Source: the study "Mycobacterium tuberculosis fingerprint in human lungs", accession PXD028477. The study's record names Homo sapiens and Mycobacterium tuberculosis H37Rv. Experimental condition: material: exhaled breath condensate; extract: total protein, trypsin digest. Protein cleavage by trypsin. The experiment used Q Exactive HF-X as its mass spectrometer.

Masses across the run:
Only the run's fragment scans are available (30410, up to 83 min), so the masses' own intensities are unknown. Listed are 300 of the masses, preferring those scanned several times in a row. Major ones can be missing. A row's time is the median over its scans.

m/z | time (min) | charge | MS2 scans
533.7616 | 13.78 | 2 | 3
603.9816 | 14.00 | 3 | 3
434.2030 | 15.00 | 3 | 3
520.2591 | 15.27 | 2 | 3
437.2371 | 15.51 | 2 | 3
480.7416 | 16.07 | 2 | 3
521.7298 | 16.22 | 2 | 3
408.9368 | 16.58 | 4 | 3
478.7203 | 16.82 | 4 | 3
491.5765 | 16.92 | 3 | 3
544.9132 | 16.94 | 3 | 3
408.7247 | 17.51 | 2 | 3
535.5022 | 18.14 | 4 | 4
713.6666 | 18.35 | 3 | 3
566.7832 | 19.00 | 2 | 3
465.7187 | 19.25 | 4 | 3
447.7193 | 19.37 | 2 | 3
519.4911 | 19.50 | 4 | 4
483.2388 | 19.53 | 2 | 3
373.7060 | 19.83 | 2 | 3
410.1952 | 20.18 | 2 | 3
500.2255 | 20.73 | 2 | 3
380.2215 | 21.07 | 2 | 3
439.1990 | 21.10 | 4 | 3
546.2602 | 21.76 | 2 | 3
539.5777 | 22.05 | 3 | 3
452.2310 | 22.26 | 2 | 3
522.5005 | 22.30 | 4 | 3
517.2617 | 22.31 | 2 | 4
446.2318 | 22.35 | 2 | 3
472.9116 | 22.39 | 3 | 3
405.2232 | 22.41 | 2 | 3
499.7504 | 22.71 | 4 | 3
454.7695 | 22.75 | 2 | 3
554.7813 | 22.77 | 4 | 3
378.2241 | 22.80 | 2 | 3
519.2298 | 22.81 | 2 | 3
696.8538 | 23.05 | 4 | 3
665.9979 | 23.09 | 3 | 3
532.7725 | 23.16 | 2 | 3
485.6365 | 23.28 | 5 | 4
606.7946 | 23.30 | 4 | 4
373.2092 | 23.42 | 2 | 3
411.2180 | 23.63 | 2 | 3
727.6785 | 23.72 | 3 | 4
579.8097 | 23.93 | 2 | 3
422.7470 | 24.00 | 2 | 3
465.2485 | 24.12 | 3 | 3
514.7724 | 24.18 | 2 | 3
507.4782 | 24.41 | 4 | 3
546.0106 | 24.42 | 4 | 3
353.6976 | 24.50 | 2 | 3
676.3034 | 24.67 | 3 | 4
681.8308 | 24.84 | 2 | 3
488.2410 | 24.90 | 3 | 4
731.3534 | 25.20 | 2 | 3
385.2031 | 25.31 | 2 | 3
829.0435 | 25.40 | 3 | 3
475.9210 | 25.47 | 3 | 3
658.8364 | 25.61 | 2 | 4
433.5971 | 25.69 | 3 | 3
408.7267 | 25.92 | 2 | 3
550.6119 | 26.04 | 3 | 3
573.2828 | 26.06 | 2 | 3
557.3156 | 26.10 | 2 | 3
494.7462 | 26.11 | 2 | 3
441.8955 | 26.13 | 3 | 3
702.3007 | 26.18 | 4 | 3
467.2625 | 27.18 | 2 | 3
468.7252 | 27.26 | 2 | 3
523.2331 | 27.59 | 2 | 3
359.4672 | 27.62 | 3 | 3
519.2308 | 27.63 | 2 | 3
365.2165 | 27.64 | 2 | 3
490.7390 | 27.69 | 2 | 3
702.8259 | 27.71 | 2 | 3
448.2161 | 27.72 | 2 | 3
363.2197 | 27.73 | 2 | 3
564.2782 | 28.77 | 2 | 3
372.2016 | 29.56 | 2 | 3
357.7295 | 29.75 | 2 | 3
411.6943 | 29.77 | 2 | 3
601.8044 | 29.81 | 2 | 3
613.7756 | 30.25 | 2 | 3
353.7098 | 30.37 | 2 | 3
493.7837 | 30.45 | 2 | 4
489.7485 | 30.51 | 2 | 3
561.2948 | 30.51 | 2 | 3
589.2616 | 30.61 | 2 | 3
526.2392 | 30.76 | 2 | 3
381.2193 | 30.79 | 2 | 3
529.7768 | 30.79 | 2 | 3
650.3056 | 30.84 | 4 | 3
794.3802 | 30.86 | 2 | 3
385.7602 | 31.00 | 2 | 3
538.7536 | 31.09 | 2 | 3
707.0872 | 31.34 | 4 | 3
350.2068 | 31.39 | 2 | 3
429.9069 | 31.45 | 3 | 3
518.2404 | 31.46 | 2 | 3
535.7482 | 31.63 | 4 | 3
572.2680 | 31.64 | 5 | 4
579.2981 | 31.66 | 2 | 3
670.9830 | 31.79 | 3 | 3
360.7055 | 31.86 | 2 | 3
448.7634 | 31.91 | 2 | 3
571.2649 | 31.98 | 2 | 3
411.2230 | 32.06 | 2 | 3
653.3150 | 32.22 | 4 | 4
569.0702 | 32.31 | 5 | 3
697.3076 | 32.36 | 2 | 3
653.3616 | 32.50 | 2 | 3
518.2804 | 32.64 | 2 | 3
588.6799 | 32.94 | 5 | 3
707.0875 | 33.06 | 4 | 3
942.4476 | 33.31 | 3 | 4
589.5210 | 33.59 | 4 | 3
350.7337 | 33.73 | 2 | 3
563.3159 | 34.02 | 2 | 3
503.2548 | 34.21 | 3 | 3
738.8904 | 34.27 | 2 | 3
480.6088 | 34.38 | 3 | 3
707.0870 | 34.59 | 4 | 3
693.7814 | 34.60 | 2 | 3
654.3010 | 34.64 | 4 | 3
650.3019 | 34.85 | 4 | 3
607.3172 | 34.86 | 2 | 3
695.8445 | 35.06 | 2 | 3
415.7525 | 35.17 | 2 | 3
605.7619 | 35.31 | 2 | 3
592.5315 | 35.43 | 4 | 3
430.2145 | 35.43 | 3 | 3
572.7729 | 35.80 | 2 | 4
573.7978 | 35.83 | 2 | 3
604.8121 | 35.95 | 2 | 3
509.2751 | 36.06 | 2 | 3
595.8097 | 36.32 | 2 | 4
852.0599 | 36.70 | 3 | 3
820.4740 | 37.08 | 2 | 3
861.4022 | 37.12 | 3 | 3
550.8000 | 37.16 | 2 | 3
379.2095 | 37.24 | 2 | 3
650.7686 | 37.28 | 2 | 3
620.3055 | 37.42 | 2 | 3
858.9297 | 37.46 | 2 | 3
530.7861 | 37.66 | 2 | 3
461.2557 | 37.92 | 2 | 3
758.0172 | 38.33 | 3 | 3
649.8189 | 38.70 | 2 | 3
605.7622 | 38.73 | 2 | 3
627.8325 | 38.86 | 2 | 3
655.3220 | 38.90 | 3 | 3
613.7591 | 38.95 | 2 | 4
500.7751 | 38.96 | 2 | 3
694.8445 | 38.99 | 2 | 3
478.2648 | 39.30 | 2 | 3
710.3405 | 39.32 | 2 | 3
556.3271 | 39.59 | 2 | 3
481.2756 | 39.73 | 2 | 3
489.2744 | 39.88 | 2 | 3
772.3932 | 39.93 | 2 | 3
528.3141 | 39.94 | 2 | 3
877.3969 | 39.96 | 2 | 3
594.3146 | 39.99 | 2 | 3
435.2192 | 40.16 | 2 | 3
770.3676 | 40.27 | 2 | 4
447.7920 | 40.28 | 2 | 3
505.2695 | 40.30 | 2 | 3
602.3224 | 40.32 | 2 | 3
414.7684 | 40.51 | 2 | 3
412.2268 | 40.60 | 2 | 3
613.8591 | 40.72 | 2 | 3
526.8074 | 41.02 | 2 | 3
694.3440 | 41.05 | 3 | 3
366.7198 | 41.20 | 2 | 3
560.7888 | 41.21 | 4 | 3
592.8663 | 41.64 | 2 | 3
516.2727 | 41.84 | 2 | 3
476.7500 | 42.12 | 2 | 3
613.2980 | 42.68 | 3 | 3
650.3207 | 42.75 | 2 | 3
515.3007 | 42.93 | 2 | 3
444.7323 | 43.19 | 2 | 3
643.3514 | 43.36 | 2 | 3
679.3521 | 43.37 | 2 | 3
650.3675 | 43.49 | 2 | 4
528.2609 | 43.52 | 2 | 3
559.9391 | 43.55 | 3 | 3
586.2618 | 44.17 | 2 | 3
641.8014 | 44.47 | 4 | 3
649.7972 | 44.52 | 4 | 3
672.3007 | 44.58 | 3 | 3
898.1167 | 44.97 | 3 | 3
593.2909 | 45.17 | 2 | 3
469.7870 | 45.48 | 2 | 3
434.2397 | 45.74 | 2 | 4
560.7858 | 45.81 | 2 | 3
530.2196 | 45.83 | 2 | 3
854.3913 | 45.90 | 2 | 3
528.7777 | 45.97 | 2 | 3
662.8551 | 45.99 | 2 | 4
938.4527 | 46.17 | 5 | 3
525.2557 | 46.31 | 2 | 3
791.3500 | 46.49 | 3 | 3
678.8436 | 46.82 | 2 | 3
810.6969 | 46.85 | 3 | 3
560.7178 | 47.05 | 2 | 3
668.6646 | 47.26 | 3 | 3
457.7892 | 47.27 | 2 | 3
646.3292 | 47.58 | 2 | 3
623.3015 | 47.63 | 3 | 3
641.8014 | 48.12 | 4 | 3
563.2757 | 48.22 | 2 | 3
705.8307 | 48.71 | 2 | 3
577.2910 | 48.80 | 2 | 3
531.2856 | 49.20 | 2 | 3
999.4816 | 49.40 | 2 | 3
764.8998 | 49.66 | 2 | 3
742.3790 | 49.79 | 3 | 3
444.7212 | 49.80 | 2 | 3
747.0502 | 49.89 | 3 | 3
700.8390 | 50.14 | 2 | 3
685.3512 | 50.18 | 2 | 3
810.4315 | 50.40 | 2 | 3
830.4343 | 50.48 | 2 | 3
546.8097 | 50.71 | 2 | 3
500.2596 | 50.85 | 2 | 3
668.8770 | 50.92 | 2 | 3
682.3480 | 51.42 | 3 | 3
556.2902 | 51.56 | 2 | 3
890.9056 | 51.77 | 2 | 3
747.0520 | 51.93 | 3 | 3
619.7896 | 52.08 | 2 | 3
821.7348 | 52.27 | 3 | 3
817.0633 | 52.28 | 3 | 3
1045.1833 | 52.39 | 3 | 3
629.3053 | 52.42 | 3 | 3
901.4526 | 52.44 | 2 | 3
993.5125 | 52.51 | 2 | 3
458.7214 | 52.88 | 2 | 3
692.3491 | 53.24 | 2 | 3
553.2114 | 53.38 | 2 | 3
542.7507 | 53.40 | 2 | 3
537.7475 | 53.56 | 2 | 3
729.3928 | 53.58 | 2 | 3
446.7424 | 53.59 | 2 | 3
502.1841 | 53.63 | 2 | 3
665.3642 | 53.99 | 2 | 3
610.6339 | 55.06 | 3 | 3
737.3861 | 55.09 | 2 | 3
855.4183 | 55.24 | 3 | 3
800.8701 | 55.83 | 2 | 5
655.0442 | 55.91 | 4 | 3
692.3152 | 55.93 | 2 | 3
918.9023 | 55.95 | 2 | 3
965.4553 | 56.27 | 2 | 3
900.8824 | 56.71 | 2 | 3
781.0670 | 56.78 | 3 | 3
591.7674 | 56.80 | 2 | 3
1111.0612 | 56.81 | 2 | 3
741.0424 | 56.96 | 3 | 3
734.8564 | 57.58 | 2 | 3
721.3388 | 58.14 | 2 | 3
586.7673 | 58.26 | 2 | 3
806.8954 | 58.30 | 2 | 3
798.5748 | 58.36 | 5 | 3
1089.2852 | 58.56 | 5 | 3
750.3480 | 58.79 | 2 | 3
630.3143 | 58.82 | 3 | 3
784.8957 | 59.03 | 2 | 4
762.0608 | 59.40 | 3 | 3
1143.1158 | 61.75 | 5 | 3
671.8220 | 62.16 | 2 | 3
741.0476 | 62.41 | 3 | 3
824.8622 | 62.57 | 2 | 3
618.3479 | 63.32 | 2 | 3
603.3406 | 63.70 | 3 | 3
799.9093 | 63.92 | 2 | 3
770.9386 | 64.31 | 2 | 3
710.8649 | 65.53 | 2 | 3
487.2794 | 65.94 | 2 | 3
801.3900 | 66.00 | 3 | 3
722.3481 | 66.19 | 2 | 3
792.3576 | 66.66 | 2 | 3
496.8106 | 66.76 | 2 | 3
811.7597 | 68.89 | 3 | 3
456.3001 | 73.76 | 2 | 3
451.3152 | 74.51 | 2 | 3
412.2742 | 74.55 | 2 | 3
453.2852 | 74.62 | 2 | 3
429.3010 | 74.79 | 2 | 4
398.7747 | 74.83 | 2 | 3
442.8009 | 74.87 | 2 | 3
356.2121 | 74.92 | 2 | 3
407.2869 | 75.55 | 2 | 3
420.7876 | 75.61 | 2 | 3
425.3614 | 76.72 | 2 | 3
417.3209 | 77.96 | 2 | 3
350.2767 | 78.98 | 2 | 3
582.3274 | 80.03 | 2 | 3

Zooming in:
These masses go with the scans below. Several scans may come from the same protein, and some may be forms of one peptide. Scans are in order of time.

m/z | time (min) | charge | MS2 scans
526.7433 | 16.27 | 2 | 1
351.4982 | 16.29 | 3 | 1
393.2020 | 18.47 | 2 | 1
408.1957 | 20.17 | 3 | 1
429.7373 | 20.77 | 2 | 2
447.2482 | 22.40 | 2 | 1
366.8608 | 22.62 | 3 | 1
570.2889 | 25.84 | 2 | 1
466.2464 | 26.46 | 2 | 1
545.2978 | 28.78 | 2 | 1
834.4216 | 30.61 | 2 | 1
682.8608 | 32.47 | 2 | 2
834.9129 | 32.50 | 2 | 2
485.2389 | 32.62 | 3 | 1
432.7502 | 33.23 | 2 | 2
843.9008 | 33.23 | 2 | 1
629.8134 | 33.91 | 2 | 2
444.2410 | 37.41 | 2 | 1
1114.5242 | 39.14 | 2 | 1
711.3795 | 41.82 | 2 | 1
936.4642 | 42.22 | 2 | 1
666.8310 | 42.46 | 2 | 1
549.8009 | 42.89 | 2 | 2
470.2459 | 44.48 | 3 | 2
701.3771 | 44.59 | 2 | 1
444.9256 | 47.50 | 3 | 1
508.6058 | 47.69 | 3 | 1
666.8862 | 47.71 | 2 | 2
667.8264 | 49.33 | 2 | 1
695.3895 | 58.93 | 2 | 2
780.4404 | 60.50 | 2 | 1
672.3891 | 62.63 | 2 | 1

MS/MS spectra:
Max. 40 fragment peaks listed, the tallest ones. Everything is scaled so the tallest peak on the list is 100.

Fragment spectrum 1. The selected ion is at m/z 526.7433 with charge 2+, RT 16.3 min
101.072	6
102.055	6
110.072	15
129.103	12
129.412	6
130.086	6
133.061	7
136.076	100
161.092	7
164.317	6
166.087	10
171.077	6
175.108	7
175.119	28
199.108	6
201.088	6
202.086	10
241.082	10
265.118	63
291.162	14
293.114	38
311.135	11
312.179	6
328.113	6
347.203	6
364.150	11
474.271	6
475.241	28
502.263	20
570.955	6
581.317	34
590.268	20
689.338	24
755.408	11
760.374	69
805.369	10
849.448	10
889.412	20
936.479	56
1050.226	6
Leading candidate: YEAVDYHR
Conf.: firm
Source protein: Probable conserved ATP-binding protein ABC transporter (Rv3041c, I6YF11)
Labelled peaks:
102.055 → imm(E)
110.072 → imm(H)
136.076 → imm(Y)
175.119 → y1
201.088 → internal EA
265.118 → a2
293.114 → b2
312.179 → y2
364.150 → b3
475.241 → y3
590.268 → y4
689.338 → y5
760.374 → y6
889.412 → y7

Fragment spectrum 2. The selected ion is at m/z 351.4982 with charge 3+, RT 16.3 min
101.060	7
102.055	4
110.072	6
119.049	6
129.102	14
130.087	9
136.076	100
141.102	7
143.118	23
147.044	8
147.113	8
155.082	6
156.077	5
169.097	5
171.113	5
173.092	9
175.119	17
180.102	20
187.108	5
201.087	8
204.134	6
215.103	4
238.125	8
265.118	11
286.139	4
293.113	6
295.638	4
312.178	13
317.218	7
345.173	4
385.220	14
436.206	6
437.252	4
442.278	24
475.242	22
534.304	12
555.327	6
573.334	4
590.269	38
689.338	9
The same neutral mass as scan 1, in a different charge state and at about the same time. Shared peaks include scan 1's b2, y1, y2, y3, y4 and y5.
Leading candidate: YEAVDYHR
Conf.: firm
Source protein: Probable conserved ATP-binding protein ABC transporter (Rv3041c, I6YF11)
Labelled peaks:
102.055 → imm(E)
110.072 → imm(H)
136.076 → imm(Y)
143.118 → internal AV-CO
171.113 → internal AV
173.092 → internal EA-CO
175.119 → y1
187.108 → internal VD-CO
201.087 → internal EA
215.103 → internal VD
238.125 → y3²⁺
265.118 → a2
286.139 → internal AVD
293.113 → b2
295.638 → y4²⁺
312.178 → y2
345.173 → y5²⁺
436.206 → y7-H2O²⁺
475.242 → y3
590.269 → y4
689.338 → y5

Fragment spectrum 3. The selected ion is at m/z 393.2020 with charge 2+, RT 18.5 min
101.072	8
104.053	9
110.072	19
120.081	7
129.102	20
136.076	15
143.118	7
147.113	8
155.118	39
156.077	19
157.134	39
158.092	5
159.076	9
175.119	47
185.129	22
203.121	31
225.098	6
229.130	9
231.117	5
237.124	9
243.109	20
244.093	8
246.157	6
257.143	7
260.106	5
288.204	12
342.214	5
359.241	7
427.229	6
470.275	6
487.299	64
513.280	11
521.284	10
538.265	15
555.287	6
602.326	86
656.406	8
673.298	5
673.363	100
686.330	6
Leading candidate: VMQALSH
Conf.: good
Source protein: Glutamate decarboxylase (gadB, I6YG46)
Labelled peaks:
101.072 → imm(Q)
104.053 → imm(M)
110.072 → imm(H)
156.077 → y1
203.121 → a2
225.098 → y2-H2O
231.117 → b2
243.109 → y2
427.229 → y4
538.265 → y5-NH3
555.287 → y5
686.330 → y6

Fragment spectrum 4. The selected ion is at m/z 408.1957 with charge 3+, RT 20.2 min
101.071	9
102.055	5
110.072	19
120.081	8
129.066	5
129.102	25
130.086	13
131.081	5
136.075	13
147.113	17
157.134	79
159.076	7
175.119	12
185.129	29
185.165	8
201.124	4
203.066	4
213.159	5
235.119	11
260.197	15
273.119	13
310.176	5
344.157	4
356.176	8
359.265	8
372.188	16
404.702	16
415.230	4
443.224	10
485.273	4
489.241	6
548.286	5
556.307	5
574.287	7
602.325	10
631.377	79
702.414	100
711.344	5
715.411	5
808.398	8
Leading candidate: ALDDPHYTYK
Conf.: firm
Source protein: Probable exodeoxyribonuclease III protein XthA (Exonuclease III) (EXO III) (AP endonuclease VI) (xthA, P96273)
Labelled peaks:
110.072 → imm(H)
129.102 → y1-H2O
130.086 → y1-NH3
136.075 → imm(Y)
147.113 → y1
157.134 → a2
185.129 → b2
310.176 → y2
356.176 → y5²⁺
404.702 → y6²⁺
574.287 → y4
711.344 → y5
808.398 → y6

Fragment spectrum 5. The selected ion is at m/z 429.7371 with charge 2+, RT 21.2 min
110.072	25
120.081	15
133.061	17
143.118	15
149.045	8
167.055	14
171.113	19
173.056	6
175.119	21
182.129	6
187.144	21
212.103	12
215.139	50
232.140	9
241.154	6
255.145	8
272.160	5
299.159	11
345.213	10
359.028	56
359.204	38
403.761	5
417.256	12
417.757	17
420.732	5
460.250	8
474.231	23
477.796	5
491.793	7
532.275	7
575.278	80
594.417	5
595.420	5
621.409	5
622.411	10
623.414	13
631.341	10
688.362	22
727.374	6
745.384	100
Leading candidate: IGITDSPR
Conf.: firm
Source protein: Conserved protein TB9.4 (TB9.4, Q6MWZ8)
Labelled peaks:
143.118 → a2
171.113 → b2
175.119 → y1
187.144 → internal IT-CO
215.139 → internal IT
255.145 → y2-NH3
272.160 → internal GIT
359.204 → y3
420.732 → p-H2O²⁺
474.231 → y4
575.278 → y5
688.362 → y6
727.374 → y7-H2O
745.384 → y7

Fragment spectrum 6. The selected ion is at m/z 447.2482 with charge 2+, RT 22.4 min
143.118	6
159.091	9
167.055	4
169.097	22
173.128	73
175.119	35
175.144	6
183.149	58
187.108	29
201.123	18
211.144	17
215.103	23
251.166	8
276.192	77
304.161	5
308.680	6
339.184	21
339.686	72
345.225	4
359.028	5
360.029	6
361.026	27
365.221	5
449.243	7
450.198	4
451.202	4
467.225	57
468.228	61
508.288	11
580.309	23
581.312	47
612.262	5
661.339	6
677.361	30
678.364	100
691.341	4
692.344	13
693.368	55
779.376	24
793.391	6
Leading candidate: SIGQYVAR
Conf.: good
Source protein: Long-chain-fatty-acid--CoA ligase FadD13 (fadD2, P95227)
Labelled peaks:
173.128 → a2
175.119 → y1
201.123 → b2
345.225 → y3
508.288 → y4
693.368 → y6

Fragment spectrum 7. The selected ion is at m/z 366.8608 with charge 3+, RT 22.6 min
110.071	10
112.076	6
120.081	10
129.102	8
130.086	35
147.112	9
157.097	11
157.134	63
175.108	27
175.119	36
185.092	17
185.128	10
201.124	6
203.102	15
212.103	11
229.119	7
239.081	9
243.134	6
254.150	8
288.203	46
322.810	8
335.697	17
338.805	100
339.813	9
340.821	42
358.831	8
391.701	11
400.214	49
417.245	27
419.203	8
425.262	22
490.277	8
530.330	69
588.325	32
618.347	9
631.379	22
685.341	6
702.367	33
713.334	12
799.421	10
Leading candidate: ALDPNYHLR
Conf.: firm
Source protein: Conserved protein (Rv0831c, O53842)
Labelled peaks:
110.071 → imm(H)
157.134 → a2
175.119 → y1
185.128 → b2
288.203 → y2
391.701 → y6-NH3²⁺
400.214 → y6²⁺
425.262 → y3
588.325 → y4
685.341 → y5-NH3
702.367 → y5
799.421 → y6

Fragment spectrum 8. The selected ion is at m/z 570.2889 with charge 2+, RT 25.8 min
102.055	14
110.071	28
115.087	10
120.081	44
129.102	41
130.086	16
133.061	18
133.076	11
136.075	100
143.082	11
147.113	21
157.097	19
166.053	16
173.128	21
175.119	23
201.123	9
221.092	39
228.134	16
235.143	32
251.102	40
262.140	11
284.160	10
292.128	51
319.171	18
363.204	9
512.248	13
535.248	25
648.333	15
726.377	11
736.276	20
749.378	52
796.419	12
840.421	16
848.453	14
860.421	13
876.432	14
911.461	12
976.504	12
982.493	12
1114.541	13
Leading candidate: YGAVTLTDSGR
Conf.: firm
Source protein: Manganese transport regulator (ideR_2, A0A045JFF4)
Labelled peaks:
136.075 → imm(Y)
175.119 → y1
221.092 → b2
228.134 → internal GAV
292.128 → b3
319.171 → y3
535.248 → y5
648.333 → y6
749.378 → y7
848.453 → y8
976.504 → y10

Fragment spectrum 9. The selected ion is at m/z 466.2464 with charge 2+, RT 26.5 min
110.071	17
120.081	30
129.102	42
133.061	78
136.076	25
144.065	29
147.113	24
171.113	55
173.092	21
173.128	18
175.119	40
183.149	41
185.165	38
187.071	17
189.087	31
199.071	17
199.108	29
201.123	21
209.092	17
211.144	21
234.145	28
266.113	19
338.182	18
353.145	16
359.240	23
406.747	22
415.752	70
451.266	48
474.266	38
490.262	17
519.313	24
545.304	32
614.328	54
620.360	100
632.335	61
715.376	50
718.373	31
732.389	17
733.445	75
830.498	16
Leading candidate: EGLSADLAR
Conf.: firm
Source protein: Glutamate decarboxylase (gadB, I6YG46)
Labelled peaks:
175.119 → y1
187.071 → b2
359.240 → y3
474.266 → y4
545.304 → y5
614.328 → y6-H2O
632.335 → y6
Likely co-fragmented peptide: TPLTATLSK, 2+, precursor 466.28. Ions: y1 147.113, b2 199.108, y2 234.145, y5 519.313, y6 620.360, y7 733.445, y8 830.498

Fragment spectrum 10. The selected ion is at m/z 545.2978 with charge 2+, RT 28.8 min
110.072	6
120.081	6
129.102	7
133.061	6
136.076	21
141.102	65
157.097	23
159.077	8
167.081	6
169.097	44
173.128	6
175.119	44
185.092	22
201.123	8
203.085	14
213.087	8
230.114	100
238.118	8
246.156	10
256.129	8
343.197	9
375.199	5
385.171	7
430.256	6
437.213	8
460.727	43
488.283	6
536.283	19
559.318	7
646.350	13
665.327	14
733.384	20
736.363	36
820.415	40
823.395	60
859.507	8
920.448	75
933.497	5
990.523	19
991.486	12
Leading candidate: VGLSSSALAER
Conf.: firm
Source protein: Probable conserved ATP-binding protein ABC transporter (Rv3041c, I6YF11)
Labelled peaks:
129.102 → a2
157.097 → b2
175.119 → y1
343.197 → internal SALA
375.199 → y3
488.283 → y4
559.318 → y5
646.350 → y6
733.384 → y7
820.415 → y8
933.497 → y9
990.523 → y10
Likely co-fragmented peptide: PAPSAEVFDR, 2+, precursor 544.77. Ions: b2 169.097, y3 437.213, y4 536.283, y5 665.327, y6 736.363, y7 823.395, y8 920.448, y9 991.486

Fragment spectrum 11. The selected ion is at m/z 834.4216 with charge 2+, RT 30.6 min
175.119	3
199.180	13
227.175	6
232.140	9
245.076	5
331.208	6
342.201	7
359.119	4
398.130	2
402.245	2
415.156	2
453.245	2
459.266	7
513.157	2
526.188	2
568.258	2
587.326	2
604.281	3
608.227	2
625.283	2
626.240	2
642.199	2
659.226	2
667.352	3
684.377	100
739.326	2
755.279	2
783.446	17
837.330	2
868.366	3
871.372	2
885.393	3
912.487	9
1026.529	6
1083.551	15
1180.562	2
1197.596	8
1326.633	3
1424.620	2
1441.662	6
Leading candidate: ILDENGNEVPQGAVGR
Conf.: firm
Source protein: Long-chain-fatty-acid--CoA ligase FadD13 (fadD2, P95227)
Labelled peaks:
175.119 → y1
199.180 → a2
227.175 → b2
232.140 → y2
245.076 → internal DE
331.208 → y3
342.201 → b3
359.119 → internal DEN
402.245 → y4
415.156 → internal ENGN
453.245 → internal PQGAV
459.266 → y5
568.258 → b5-NH3
587.326 → y6
625.283 → b6-NH3
667.352 → y7-NH3
684.377 → y7
739.326 → b7-NH3
783.446 → y8
868.366 → b8-NH3
885.393 → b8
912.487 → y9
1026.529 → y10
1083.551 → y11
1180.562 → y12-NH3
1197.596 → y12
1326.633 → y13
1441.662 → y14

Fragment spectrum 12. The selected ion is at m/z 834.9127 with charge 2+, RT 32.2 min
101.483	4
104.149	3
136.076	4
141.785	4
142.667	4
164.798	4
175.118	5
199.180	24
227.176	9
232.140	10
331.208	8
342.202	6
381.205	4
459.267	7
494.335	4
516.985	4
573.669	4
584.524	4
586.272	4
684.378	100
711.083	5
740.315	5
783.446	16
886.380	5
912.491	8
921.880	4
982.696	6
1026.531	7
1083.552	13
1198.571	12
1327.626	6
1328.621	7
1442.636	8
Compared with scan 11, this peptide measures about 0.98 Da heavier. Recurring here: that scan's y2, y3, y5, y7, y8, y9, y10 and y11. Shifted by that mass: that scan's b8 to 886.380, y12 to 1198.571, y13 to 1327.626, y14 to 1442.636.
Leading candidate: ILDEN(+0.98)GNEVPQGAVGR
Conf.: firm
Source protein: Long-chain-fatty-acid--CoA ligase FadD13 (fadD2, P95227)
Labelled peaks:
175.118 → y1
199.180 → a2
227.176 → b2
232.140 → y2
331.208 → y3
342.202 → b3
459.267 → y5
586.272 → b5
684.378 → y7
740.315 → b7-NH3
783.446 → y8
886.380 → b8
912.491 → y9
1026.531 → y10
1083.552 → y11
1198.571 → y12
1327.626 → y13
1328.621 → y13 13C
1442.636 → y14

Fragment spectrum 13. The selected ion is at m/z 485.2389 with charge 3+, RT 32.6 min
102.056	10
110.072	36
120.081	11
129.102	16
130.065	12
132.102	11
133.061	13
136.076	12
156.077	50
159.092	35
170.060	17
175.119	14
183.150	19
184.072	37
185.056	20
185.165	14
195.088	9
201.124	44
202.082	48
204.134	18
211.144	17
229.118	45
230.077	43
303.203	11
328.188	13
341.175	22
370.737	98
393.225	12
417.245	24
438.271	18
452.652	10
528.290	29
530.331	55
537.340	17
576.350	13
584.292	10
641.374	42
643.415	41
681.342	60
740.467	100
Leading candidate: WGEVGMLPSHNAR
Conf.: good
Source protein: Long-chain-fatty-acid--CoA ligase FadD13 (fadD2, P95227)
Labelled peaks:
102.056 → imm(E)
110.072 → imm(H)
159.092 → imm(W)
175.119 → y1
341.175 → y6²⁺
584.292 → y5
681.342 → y6
Likely co-fragmented peptide: NDPLLNVGK, 2+, precursor 485.27. Ions: y2 204.134, b2 230.077, y3 303.203, y4 417.245, y5 530.331, y6 643.415, y7 740.467

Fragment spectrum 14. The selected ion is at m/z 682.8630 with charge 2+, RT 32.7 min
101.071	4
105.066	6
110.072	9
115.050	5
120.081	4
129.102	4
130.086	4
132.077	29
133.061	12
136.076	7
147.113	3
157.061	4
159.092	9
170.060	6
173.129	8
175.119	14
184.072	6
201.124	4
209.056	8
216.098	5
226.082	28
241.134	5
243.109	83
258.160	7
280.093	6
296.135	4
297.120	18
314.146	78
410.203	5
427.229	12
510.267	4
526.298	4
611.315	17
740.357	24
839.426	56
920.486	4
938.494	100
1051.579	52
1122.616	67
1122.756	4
Leading candidate: NQAIVVETTAYR
Conf.: firm
Source protein: Conserved protein (Rv0831c, O53842)
Labelled peaks:
101.071 → imm(Q)
136.076 → imm(Y)
175.119 → y1
226.082 → b2-NH3
243.109 → b2
296.135 → b3-H2O
297.120 → b3-NH3
314.146 → b3
410.203 → b4-NH3
427.229 → b4
510.267 → y4
526.298 → b5
611.315 → y5
740.357 → y6
839.426 → y7
920.486 → y8-H2O
938.494 → y8
1051.579 → y9
1122.616 → y10

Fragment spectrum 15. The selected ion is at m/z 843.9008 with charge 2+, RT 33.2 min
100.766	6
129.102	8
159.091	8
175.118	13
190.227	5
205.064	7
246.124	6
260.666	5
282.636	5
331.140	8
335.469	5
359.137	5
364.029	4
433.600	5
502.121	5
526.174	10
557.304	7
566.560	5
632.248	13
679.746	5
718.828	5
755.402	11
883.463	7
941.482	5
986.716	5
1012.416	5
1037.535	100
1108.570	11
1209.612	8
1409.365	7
Leading candidate: SWGM(+15.99)TAPGGAPTPVADR
Conf.: firm
Source protein: Conserved protein (Rv0831c, O53842)
Labelled peaks:
159.091 → imm(W)
175.118 → y1
205.064 → internal GM(+15.99)
246.124 → a2
331.140 → b3
557.304 → y5
632.248 → b6-H2O
755.402 → y7
883.463 → y9
1037.535 → y11
1108.570 → y12
1209.612 → y13

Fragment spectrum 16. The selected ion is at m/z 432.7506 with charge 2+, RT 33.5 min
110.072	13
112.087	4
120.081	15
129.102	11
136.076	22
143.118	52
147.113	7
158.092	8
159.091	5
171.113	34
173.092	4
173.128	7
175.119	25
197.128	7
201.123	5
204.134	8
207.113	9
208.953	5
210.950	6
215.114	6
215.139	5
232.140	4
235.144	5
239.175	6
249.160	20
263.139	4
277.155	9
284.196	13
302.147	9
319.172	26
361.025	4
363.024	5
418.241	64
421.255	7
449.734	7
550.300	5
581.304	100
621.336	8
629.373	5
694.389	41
Leading candidate: GLLYVSGR
Conf.: firm
Source protein: Long-chain-fatty-acid--CoA ligase FadD13 (fadD2, P95227)
Labelled peaks:
112.087 → imm(R-NH3)
136.076 → imm(Y)
143.118 → a2
158.092 → y1-NH3
171.113 → b2
175.119 → y1
215.114 → y2-NH3
232.140 → y2
235.144 → internal YV-CO
249.160 → internal LY-CO
263.139 → internal YV
277.155 → internal LY
284.196 → b3
302.147 → y3-NH3
319.172 → y3
418.241 → y4
581.304 → y5
694.389 → y6

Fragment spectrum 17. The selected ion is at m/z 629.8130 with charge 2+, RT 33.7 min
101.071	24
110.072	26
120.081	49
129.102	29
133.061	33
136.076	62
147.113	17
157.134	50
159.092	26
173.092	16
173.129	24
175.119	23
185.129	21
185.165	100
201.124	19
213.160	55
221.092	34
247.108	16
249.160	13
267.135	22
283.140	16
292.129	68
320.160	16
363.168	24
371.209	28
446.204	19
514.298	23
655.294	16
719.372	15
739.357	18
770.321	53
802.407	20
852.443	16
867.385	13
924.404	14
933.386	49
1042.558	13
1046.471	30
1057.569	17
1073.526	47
Leading candidate: VIIYDDEYTK
Conf.: firm
Source protein: Long-chain-fatty-acid--CoA ligase FadD13 (fadD2, P95227)
Labelled peaks:
129.102 → y1-H2O
136.076 → imm(Y)
147.113 → y1
185.165 → a2
213.160 → b2
655.294 → y5
770.321 → y6
933.386 → y7
1046.471 → y8

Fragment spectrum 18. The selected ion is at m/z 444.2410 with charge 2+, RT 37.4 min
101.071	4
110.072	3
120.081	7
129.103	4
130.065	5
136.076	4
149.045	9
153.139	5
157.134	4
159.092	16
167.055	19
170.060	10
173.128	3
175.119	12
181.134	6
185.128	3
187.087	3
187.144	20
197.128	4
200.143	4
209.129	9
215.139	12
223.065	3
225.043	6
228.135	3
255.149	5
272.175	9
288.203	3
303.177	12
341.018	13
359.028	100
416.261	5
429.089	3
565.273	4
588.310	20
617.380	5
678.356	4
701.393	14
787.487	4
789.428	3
Leading candidate: WLGDQLR
Conf.: firm
Source protein: Glutamate decarboxylase (gadB, I6YG46)
Labelled peaks:
101.071 → imm(Q)
159.092 → imm(W)
175.119 → y1
272.175 → a2
288.203 → y2
416.261 → y3
588.310 → y5
701.393 → y6

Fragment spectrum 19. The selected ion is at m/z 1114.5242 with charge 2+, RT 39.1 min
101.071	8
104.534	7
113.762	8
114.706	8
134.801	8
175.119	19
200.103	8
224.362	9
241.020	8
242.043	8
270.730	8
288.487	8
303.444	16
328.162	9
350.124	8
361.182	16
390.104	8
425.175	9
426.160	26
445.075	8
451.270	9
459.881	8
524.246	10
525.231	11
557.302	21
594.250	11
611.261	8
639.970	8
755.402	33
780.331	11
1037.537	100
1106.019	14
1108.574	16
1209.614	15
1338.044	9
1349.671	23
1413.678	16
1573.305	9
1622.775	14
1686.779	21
Relative to scan 15, the neutral mass is about 541.25 Da heavier. Shared peaks include that scan's y1, y5, y7, y11, y12 and y13.
Leading candidate: QAQDVSWGM(+15.99)TAPGGAPTPVADR
Conf.: firm
Source protein: Conserved protein (Rv0831c, O53842)
Labelled peaks:
101.071 → a1
175.119 → y1
200.103 → b2
328.162 → b3
361.182 → y3
425.175 → b4-H2O
426.160 → b4-NH3
524.246 → b5-H2O
525.231 → b5-NH3
557.302 → y5
755.402 → y7
1037.537 → y11
1106.019 → p-NH3²⁺
1108.574 → y12
1209.614 → y13
1349.671 → y15-CH4SO
1413.678 → y15
1686.779 → y17

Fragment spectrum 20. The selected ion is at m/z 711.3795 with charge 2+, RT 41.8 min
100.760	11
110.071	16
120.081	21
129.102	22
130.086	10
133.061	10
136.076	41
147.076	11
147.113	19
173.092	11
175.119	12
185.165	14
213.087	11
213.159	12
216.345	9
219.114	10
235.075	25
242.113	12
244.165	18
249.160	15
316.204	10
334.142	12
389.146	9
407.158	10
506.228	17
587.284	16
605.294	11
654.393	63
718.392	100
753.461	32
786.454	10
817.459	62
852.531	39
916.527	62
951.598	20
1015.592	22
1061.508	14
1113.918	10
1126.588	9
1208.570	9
Leading candidate: ATSM(+15.99)VVVPVM(+15.99)LSR
Conf.: firm
Source protein: Long-chain-fatty-acid--CoA ligase FadD13 (fadD2, P95227)
Labelled peaks:
173.092 → b2
175.119 → y1
235.075 → internal SM(+15.99)
242.113 → b3-H2O
334.142 → internal SM(+15.99)V
389.146 → b4-H2O
407.158 → b4
506.228 → b5
587.284 → b6-H2O
605.294 → b6
654.393 → y6-CH4SO
718.392 → y6
753.461 → y7-CH4SO
817.459 → y7
852.531 → y8-CH4SO
916.527 → y8
951.598 → y9-CH4SO
1015.592 → y9

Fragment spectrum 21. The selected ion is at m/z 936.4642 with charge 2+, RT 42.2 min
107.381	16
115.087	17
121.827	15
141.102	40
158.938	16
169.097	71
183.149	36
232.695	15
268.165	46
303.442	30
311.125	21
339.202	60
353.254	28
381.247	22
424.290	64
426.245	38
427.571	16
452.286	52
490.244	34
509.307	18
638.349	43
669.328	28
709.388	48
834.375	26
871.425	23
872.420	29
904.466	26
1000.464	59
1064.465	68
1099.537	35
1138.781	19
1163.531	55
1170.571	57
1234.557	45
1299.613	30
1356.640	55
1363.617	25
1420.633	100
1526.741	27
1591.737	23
Leading candidate: APIGLGEAVETTAGDM(+15.99)PAR
Conf.: firm
Source protein: Uncharacterized protein Rv1899c (Rv1899c, P9WK29) (or a close relative)
Labelled peaks:
141.102 → a2
169.097 → b2
268.165 → internal PIG
339.202 → b4
381.247 → internal PIGL
424.290 → a5
426.245 → y4-CH4SO
452.286 → b5
490.244 → y4
509.307 → b6
638.349 → b7
669.328 → y7-CH4SO
709.388 → b8
834.375 → y8
871.425 → y9-CH4SO
904.466 → p-CH4SO²⁺
1000.464 → y10-CH4SO
1064.465 → y10
1099.537 → y11-CH4SO
1163.531 → y11
1170.571 → y12-CH4SO
1299.613 → y13-CH4SO
1356.640 → y14-CH4SO
1363.617 → y13
1420.633 → y14
1526.741 → y16-CH4SO

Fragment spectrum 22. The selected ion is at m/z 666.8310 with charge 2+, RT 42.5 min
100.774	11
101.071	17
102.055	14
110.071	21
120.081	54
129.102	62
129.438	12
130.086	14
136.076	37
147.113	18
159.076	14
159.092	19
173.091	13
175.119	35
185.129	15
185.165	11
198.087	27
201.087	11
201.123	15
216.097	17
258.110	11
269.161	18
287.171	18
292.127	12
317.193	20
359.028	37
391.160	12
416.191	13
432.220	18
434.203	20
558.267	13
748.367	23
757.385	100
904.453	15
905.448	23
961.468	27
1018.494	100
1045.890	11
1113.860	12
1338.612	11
Leading candidate: GTGVGGFPLDDAAR
Conf.: firm
Source protein: Uncharacterized protein Rv1899c (Rv1899c, P9WK29) (or a close relative)
Labelled peaks:
120.081 → imm(F)
159.076 → b2
175.119 → y1
198.087 → b3-H2O
216.097 → b3
258.110 → internal DAA
317.193 → y3
432.220 → y4
558.267 → b7-H2O
757.385 → y7
904.453 → y8
961.468 → y9
1018.494 → y10

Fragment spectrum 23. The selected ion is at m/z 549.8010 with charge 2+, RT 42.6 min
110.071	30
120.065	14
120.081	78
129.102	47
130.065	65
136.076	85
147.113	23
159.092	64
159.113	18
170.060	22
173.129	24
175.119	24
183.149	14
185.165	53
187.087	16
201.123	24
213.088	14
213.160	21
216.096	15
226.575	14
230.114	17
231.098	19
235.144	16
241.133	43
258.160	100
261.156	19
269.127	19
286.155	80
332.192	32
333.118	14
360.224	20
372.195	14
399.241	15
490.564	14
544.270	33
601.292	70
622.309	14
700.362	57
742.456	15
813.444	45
Leading candidate: WVIVGPN(+0.98)GAGK
Conf.: good
Source protein: Probable conserved ATP-binding protein ABC transporter (Rv3041c, I6YF11)
Labelled peaks:
129.102 → y1-H2O
147.113 → y1
159.092 → imm(W)
258.160 → a2
286.155 → b2
332.192 → y4
399.241 → b3
544.270 → y6
601.292 → y7
700.362 → y8
813.444 → y9

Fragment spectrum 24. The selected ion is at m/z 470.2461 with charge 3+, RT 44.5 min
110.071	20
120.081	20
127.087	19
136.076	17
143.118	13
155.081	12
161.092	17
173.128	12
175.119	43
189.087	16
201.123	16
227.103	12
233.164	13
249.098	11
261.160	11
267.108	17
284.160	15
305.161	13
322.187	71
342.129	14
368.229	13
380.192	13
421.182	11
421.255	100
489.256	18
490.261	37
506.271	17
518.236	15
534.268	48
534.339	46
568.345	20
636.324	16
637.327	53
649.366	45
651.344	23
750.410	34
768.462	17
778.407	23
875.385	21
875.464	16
Leading candidate: GPEHLPEDLVFR
Conf.: firm
Source protein: Glutamate decarboxylase (gadB, I6YG46)
Labelled peaks:
110.071 → imm(H)
120.081 → imm(F)
127.087 → a2
155.081 → b2
175.119 → y1
227.103 → internal PE
249.098 → internal EH-H2O
267.108 → internal EH
305.161 → y2-NH3
322.187 → y2
342.129 → internal PED
380.192 → internal EHL
421.182 → b4
421.255 → y3
506.271 → a5
534.268 → b5
534.339 → y4
649.366 → y5
778.407 → y6
875.385 → b8
875.464 → y7

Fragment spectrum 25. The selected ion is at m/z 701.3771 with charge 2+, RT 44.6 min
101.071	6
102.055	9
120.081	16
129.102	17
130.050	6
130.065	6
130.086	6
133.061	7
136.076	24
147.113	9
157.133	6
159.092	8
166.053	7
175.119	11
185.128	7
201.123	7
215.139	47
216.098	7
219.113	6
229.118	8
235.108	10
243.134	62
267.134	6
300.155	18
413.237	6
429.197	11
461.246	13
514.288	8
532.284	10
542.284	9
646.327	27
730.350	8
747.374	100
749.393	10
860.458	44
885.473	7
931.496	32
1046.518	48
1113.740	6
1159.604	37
Leading candidate: LELDAITNAANTR
Conf.: good
Source protein: Uncharacterized protein Rv1899c (Rv1899c, P9WK29) (or a close relative)
Labelled peaks:
102.055 → imm(E)
157.133 → internal AI-CO
175.119 → y1
185.128 → internal AI
201.123 → internal LD-CO
215.139 → a2
216.098 → internal TN
229.118 → internal LD
243.134 → b2
300.155 → internal LDA
413.237 → internal LDAI
429.197 → internal ELDA
461.246 → y4
514.288 → a5
532.284 → y5
542.284 → b5
646.327 → y6
730.350 → y7-NH3
747.374 → y7
860.458 → y8
931.496 → y9
1046.518 → y10
1159.604 → y11

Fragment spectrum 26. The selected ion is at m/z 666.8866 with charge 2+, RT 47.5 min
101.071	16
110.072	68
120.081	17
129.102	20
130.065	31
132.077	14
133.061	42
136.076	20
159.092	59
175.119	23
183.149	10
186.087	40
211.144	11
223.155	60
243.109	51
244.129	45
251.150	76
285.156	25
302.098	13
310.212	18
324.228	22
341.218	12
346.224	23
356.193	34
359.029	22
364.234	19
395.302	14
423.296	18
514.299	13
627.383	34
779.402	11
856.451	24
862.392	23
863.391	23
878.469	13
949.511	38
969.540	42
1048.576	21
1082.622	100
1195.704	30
Leading candidate: HLLINDLPIER
Conf.: firm
Source protein: Conserved protein (Rv0831c, O53842)
Labelled peaks:
110.072 → imm(H)
175.119 → y1
183.149 → internal LP-CO
211.144 → internal LP
223.155 → a2
251.150 → b2
324.228 → internal LPI
341.218 → internal LIN
346.224 → b3-H2O
364.234 → b3
514.299 → y4
627.383 → y5
856.451 → y7
969.540 → y8
1082.622 → y9
1195.704 → y10

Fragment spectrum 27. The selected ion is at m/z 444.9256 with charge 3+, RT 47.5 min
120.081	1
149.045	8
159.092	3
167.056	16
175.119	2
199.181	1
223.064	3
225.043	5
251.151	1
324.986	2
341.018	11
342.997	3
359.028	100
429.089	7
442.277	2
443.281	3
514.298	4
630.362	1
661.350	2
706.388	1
The same neutral mass as scan 26, at another charge and at about the same time. Shared peaks include that scan's b2, y1 and y4.
Leading candidate: HLLINDLPIER
Conf.: good
Source protein: Conserved protein (Rv0831c, O53842)
Labelled peaks:
175.119 → y1
251.151 → b2
514.298 → y4
706.388 → b6

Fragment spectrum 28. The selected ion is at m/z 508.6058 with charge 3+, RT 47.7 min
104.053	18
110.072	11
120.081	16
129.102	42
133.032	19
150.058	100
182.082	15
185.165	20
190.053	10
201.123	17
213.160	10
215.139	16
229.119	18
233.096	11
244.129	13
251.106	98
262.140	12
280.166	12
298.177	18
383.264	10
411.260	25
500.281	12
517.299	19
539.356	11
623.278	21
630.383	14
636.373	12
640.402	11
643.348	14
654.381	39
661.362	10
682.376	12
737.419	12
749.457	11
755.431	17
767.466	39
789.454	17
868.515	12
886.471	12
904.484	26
Leading candidate: ALHDDAVTALAALDK
Conf.: good
Source protein: Glutamate decarboxylase (gadB, I6YG46)
Labelled peaks:
110.072 → imm(H)
129.102 → y1-H2O
244.129 → y2-H2O
262.140 → y2
500.281 → y5-NH3
517.299 → y5
623.278 → b6
630.383 → y6

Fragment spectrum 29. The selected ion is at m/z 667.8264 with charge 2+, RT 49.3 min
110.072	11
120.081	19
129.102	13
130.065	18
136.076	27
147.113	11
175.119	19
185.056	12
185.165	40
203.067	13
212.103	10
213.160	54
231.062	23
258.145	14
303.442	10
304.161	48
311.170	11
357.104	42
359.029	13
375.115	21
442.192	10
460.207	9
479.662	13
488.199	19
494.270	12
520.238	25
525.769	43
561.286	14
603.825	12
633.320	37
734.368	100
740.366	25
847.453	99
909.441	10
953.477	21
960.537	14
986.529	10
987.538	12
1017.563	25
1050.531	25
Leading candidate: DDSGLLTLTDER
Conf.: firm
Source protein: Conserved protein TB9.4 (TB9.4, Q6MWZ8)
Labelled peaks:
175.119 → y1
203.067 → a2
231.062 → b2
258.145 → internal SGL
304.161 → y2
357.104 → b4-H2O
375.115 → b4
460.207 → a5
488.199 → b5
520.238 → y4
633.320 → y5
734.368 → y6
847.453 → y7
960.537 → y8
1017.563 → y9

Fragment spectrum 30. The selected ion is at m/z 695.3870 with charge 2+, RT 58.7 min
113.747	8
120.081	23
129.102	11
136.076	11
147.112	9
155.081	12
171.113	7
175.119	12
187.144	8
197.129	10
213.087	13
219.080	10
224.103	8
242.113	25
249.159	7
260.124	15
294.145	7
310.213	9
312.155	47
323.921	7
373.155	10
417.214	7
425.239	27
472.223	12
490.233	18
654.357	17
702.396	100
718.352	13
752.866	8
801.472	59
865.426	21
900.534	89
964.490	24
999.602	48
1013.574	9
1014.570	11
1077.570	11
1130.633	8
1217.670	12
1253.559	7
Leading candidate: ATSMVVVPVMLSR
Conf.: firm
Source protein: Long-chain-fatty-acid--CoA ligase FadD13 (fadD2, P95227)
Labelled peaks:
155.081 → b2-H2O
175.119 → y1
197.129 → internal VP
219.080 → internal SM
242.113 → b3-H2O
260.124 → b3
373.155 → b4-H2O
417.214 → internal SMVV
472.223 → b5-H2O
490.233 → b5
702.396 → y6
801.472 → y7
900.534 → y8
999.602 → y9
1130.633 → y10
1217.670 → y11

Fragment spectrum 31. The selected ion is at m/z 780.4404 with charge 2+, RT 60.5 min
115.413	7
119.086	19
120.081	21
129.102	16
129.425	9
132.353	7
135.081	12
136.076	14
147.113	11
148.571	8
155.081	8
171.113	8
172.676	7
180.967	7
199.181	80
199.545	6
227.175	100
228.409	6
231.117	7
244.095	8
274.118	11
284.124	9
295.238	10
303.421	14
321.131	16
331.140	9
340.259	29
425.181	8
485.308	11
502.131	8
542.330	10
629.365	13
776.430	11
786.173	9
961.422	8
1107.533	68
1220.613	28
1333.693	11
Leading candidate: IILLN(+0.98)SEFSGPQIK
Conf.: good
Source protein: Long-chain-fatty-acid--CoA ligase FadD13 (fadD2, P95227)
Labelled peaks:
120.081 → imm(F)
129.102 → y1-H2O
147.113 → y1
155.081 → internal GP
199.181 → a2
227.175 → b2
340.259 → b3
485.308 → y4
542.330 → y5
629.365 → y6
776.430 → y7
1107.533 → y10
1220.613 → y11
1333.693 → y12

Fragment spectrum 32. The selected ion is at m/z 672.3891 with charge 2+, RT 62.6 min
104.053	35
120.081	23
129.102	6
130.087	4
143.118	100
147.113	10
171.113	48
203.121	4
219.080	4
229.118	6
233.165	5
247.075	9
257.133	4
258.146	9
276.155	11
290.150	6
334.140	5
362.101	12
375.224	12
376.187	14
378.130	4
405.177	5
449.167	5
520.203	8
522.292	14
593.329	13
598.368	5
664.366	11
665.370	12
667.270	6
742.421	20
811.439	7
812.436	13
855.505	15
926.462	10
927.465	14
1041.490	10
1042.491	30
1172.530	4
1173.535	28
Leading candidate: IDFILGSPALAAR
Conf.: good
Source protein: Probable exodeoxyribonuclease III protein XthA (Exonuclease III) (EXO III) (AP endonuclease VI) (xthA, P96273)
Labelled peaks:
120.081 → imm(F)
229.118 → b2
376.187 → b3
598.368 → y6
742.421 → y8
855.505 → y9
Likely co-fragmented peptide: AVMDDFAAFVEK, 2+, precursor 671.82. Ions: y1 147.113, b2 171.113, y2 276.155, y3 375.224, y4 522.292, y5 593.329, y6 664.366, y7 811.439, y8 926.462, y9 1041.490, y10 1172.530

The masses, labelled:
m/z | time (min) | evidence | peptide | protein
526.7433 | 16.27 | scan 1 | YEAVDYHR | Probable conserved ATP-binding protein ABC transporter (I6YF11)
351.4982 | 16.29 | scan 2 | YEAVDYHR | Probable conserved ATP-binding protein ABC transporter (I6YF11)
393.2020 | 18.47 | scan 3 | VMQALSH | gadB
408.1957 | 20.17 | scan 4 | ALDDPHYTYK | xthA
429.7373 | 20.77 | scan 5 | IGITDSPR | TB9.4
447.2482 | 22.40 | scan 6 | SIGQYVAR | fadD2
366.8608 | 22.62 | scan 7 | ALDPNYHLR | Conserved protein (O53842)
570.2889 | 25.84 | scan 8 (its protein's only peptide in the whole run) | YGAVTLTDSGR | Manganese transport regulator (A0A045JFF4) (rests on one peptide)
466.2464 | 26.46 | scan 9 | EGLSADLAR | gadB
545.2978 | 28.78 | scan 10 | VGLSSSALAER | Probable conserved ATP-binding protein ABC transporter (I6YF11)
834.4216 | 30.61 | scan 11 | ILDENGNEVPQGAVGR | fadD2
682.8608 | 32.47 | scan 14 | NQAIVVETTAYR | Conserved protein (O53842)
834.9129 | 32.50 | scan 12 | ILDEN(+0.98)GNEVPQGAVGR | fadD2
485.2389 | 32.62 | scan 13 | WGEVGMLPSHNAR | fadD2
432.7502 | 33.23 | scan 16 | GLLYVSGR | fadD2
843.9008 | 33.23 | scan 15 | SWGM(+15.99)TAPGGAPTPVADR | Conserved protein (O53842)
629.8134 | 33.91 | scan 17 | VIIYDDEYTK | fadD2
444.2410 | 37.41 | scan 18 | WLGDQLR | gadB
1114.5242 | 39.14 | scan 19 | QAQDVSWGM(+15.99)TAPGGAPTPVADR | Conserved protein (O53842)
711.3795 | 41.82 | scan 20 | ATSM(+15.99)VVVPVM(+15.99)LSR | fadD2
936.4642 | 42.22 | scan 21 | APIGLGEAVETTAGDM(+15.99)PAR | Rv1899c (or a close relative)
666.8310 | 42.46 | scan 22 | GTGVGGFPLDDAAR | Rv1899c (or a close relative)
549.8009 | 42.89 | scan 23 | WVIVGPN(+0.98)GAGK | Probable conserved ATP-binding protein ABC transporter (I6YF11)
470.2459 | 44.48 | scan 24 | GPEHLPEDLVFR | gadB
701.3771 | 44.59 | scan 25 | LELDAITNAANTR | Rv1899c (or a close relative)
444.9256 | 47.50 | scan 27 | HLLINDLPIER | Conserved protein (O53842)
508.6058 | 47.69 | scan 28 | ALHDDAVTALAALDK | gadB
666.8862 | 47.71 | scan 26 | HLLINDLPIER | Conserved protein (O53842)
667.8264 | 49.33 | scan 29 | DDSGLLTLTDER | TB9.4
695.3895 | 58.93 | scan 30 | ATSMVVVPVMLSR | fadD2
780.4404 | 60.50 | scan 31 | IILLN(+0.98)SEFSGPQIK | fadD2
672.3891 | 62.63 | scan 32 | IDFILGSPALAAR | xthA

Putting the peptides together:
- Scans 1, 2, 10 and 23: 3 peptides of Probable conserved ATP-binding protein ABC transporter (Rv3041c, I6YF11). These scans cover residues 50-60, 97-107 and 133-140 of its 287 residues.
- Scans 3, 9, 18, 24 and 28: 5 peptides of Glutamate decarboxylase (gadB, I6YG46). These scans cover residues 292-303, 343-349, 353-359 and 423-446 of its 460 residues.
- Scans 4 and 32: 2 peptides of Probable exodeoxyribonuclease III protein XthA (Exonuclease III) (EXO III) (AP endonuclease VI) (xthA, P96273). These scans cover residues 143-152 and 250-262 of its 291 residues.
- Scans 5 and 29: 2 peptides of Conserved protein TB9.4 (TB9.4, Q6MWZ8). These scans cover residues 5-12 and 35-46 of its 90 residues.
- Scans 6, 11, 12, 13, 16, 17, 20, 30 and 31: 7 peptides of Long-chain-fatty-acid--CoA ligase FadD13 (fadD2, P95227). These scans cover residues 18-25, 60-72, 138-151, 161-170, 308-320, 401-416 and 453-460 of its 560 residues.
- Scans 7, 14, 15, 19, 26 and 27: 5 peptides of Conserved protein (Rv0831c, O53842). These scans cover residues 41-73, 90-101 and 199-207 of its 271 residues.
- Scans 21, 22 and 25: 3 peptides of Uncharacterized protein Rv1899c (Rv1899c, P9WK29). These scans cover residues 202-214, 241-259 and 303-316 of its 359 residues. Each could also come from a close relative.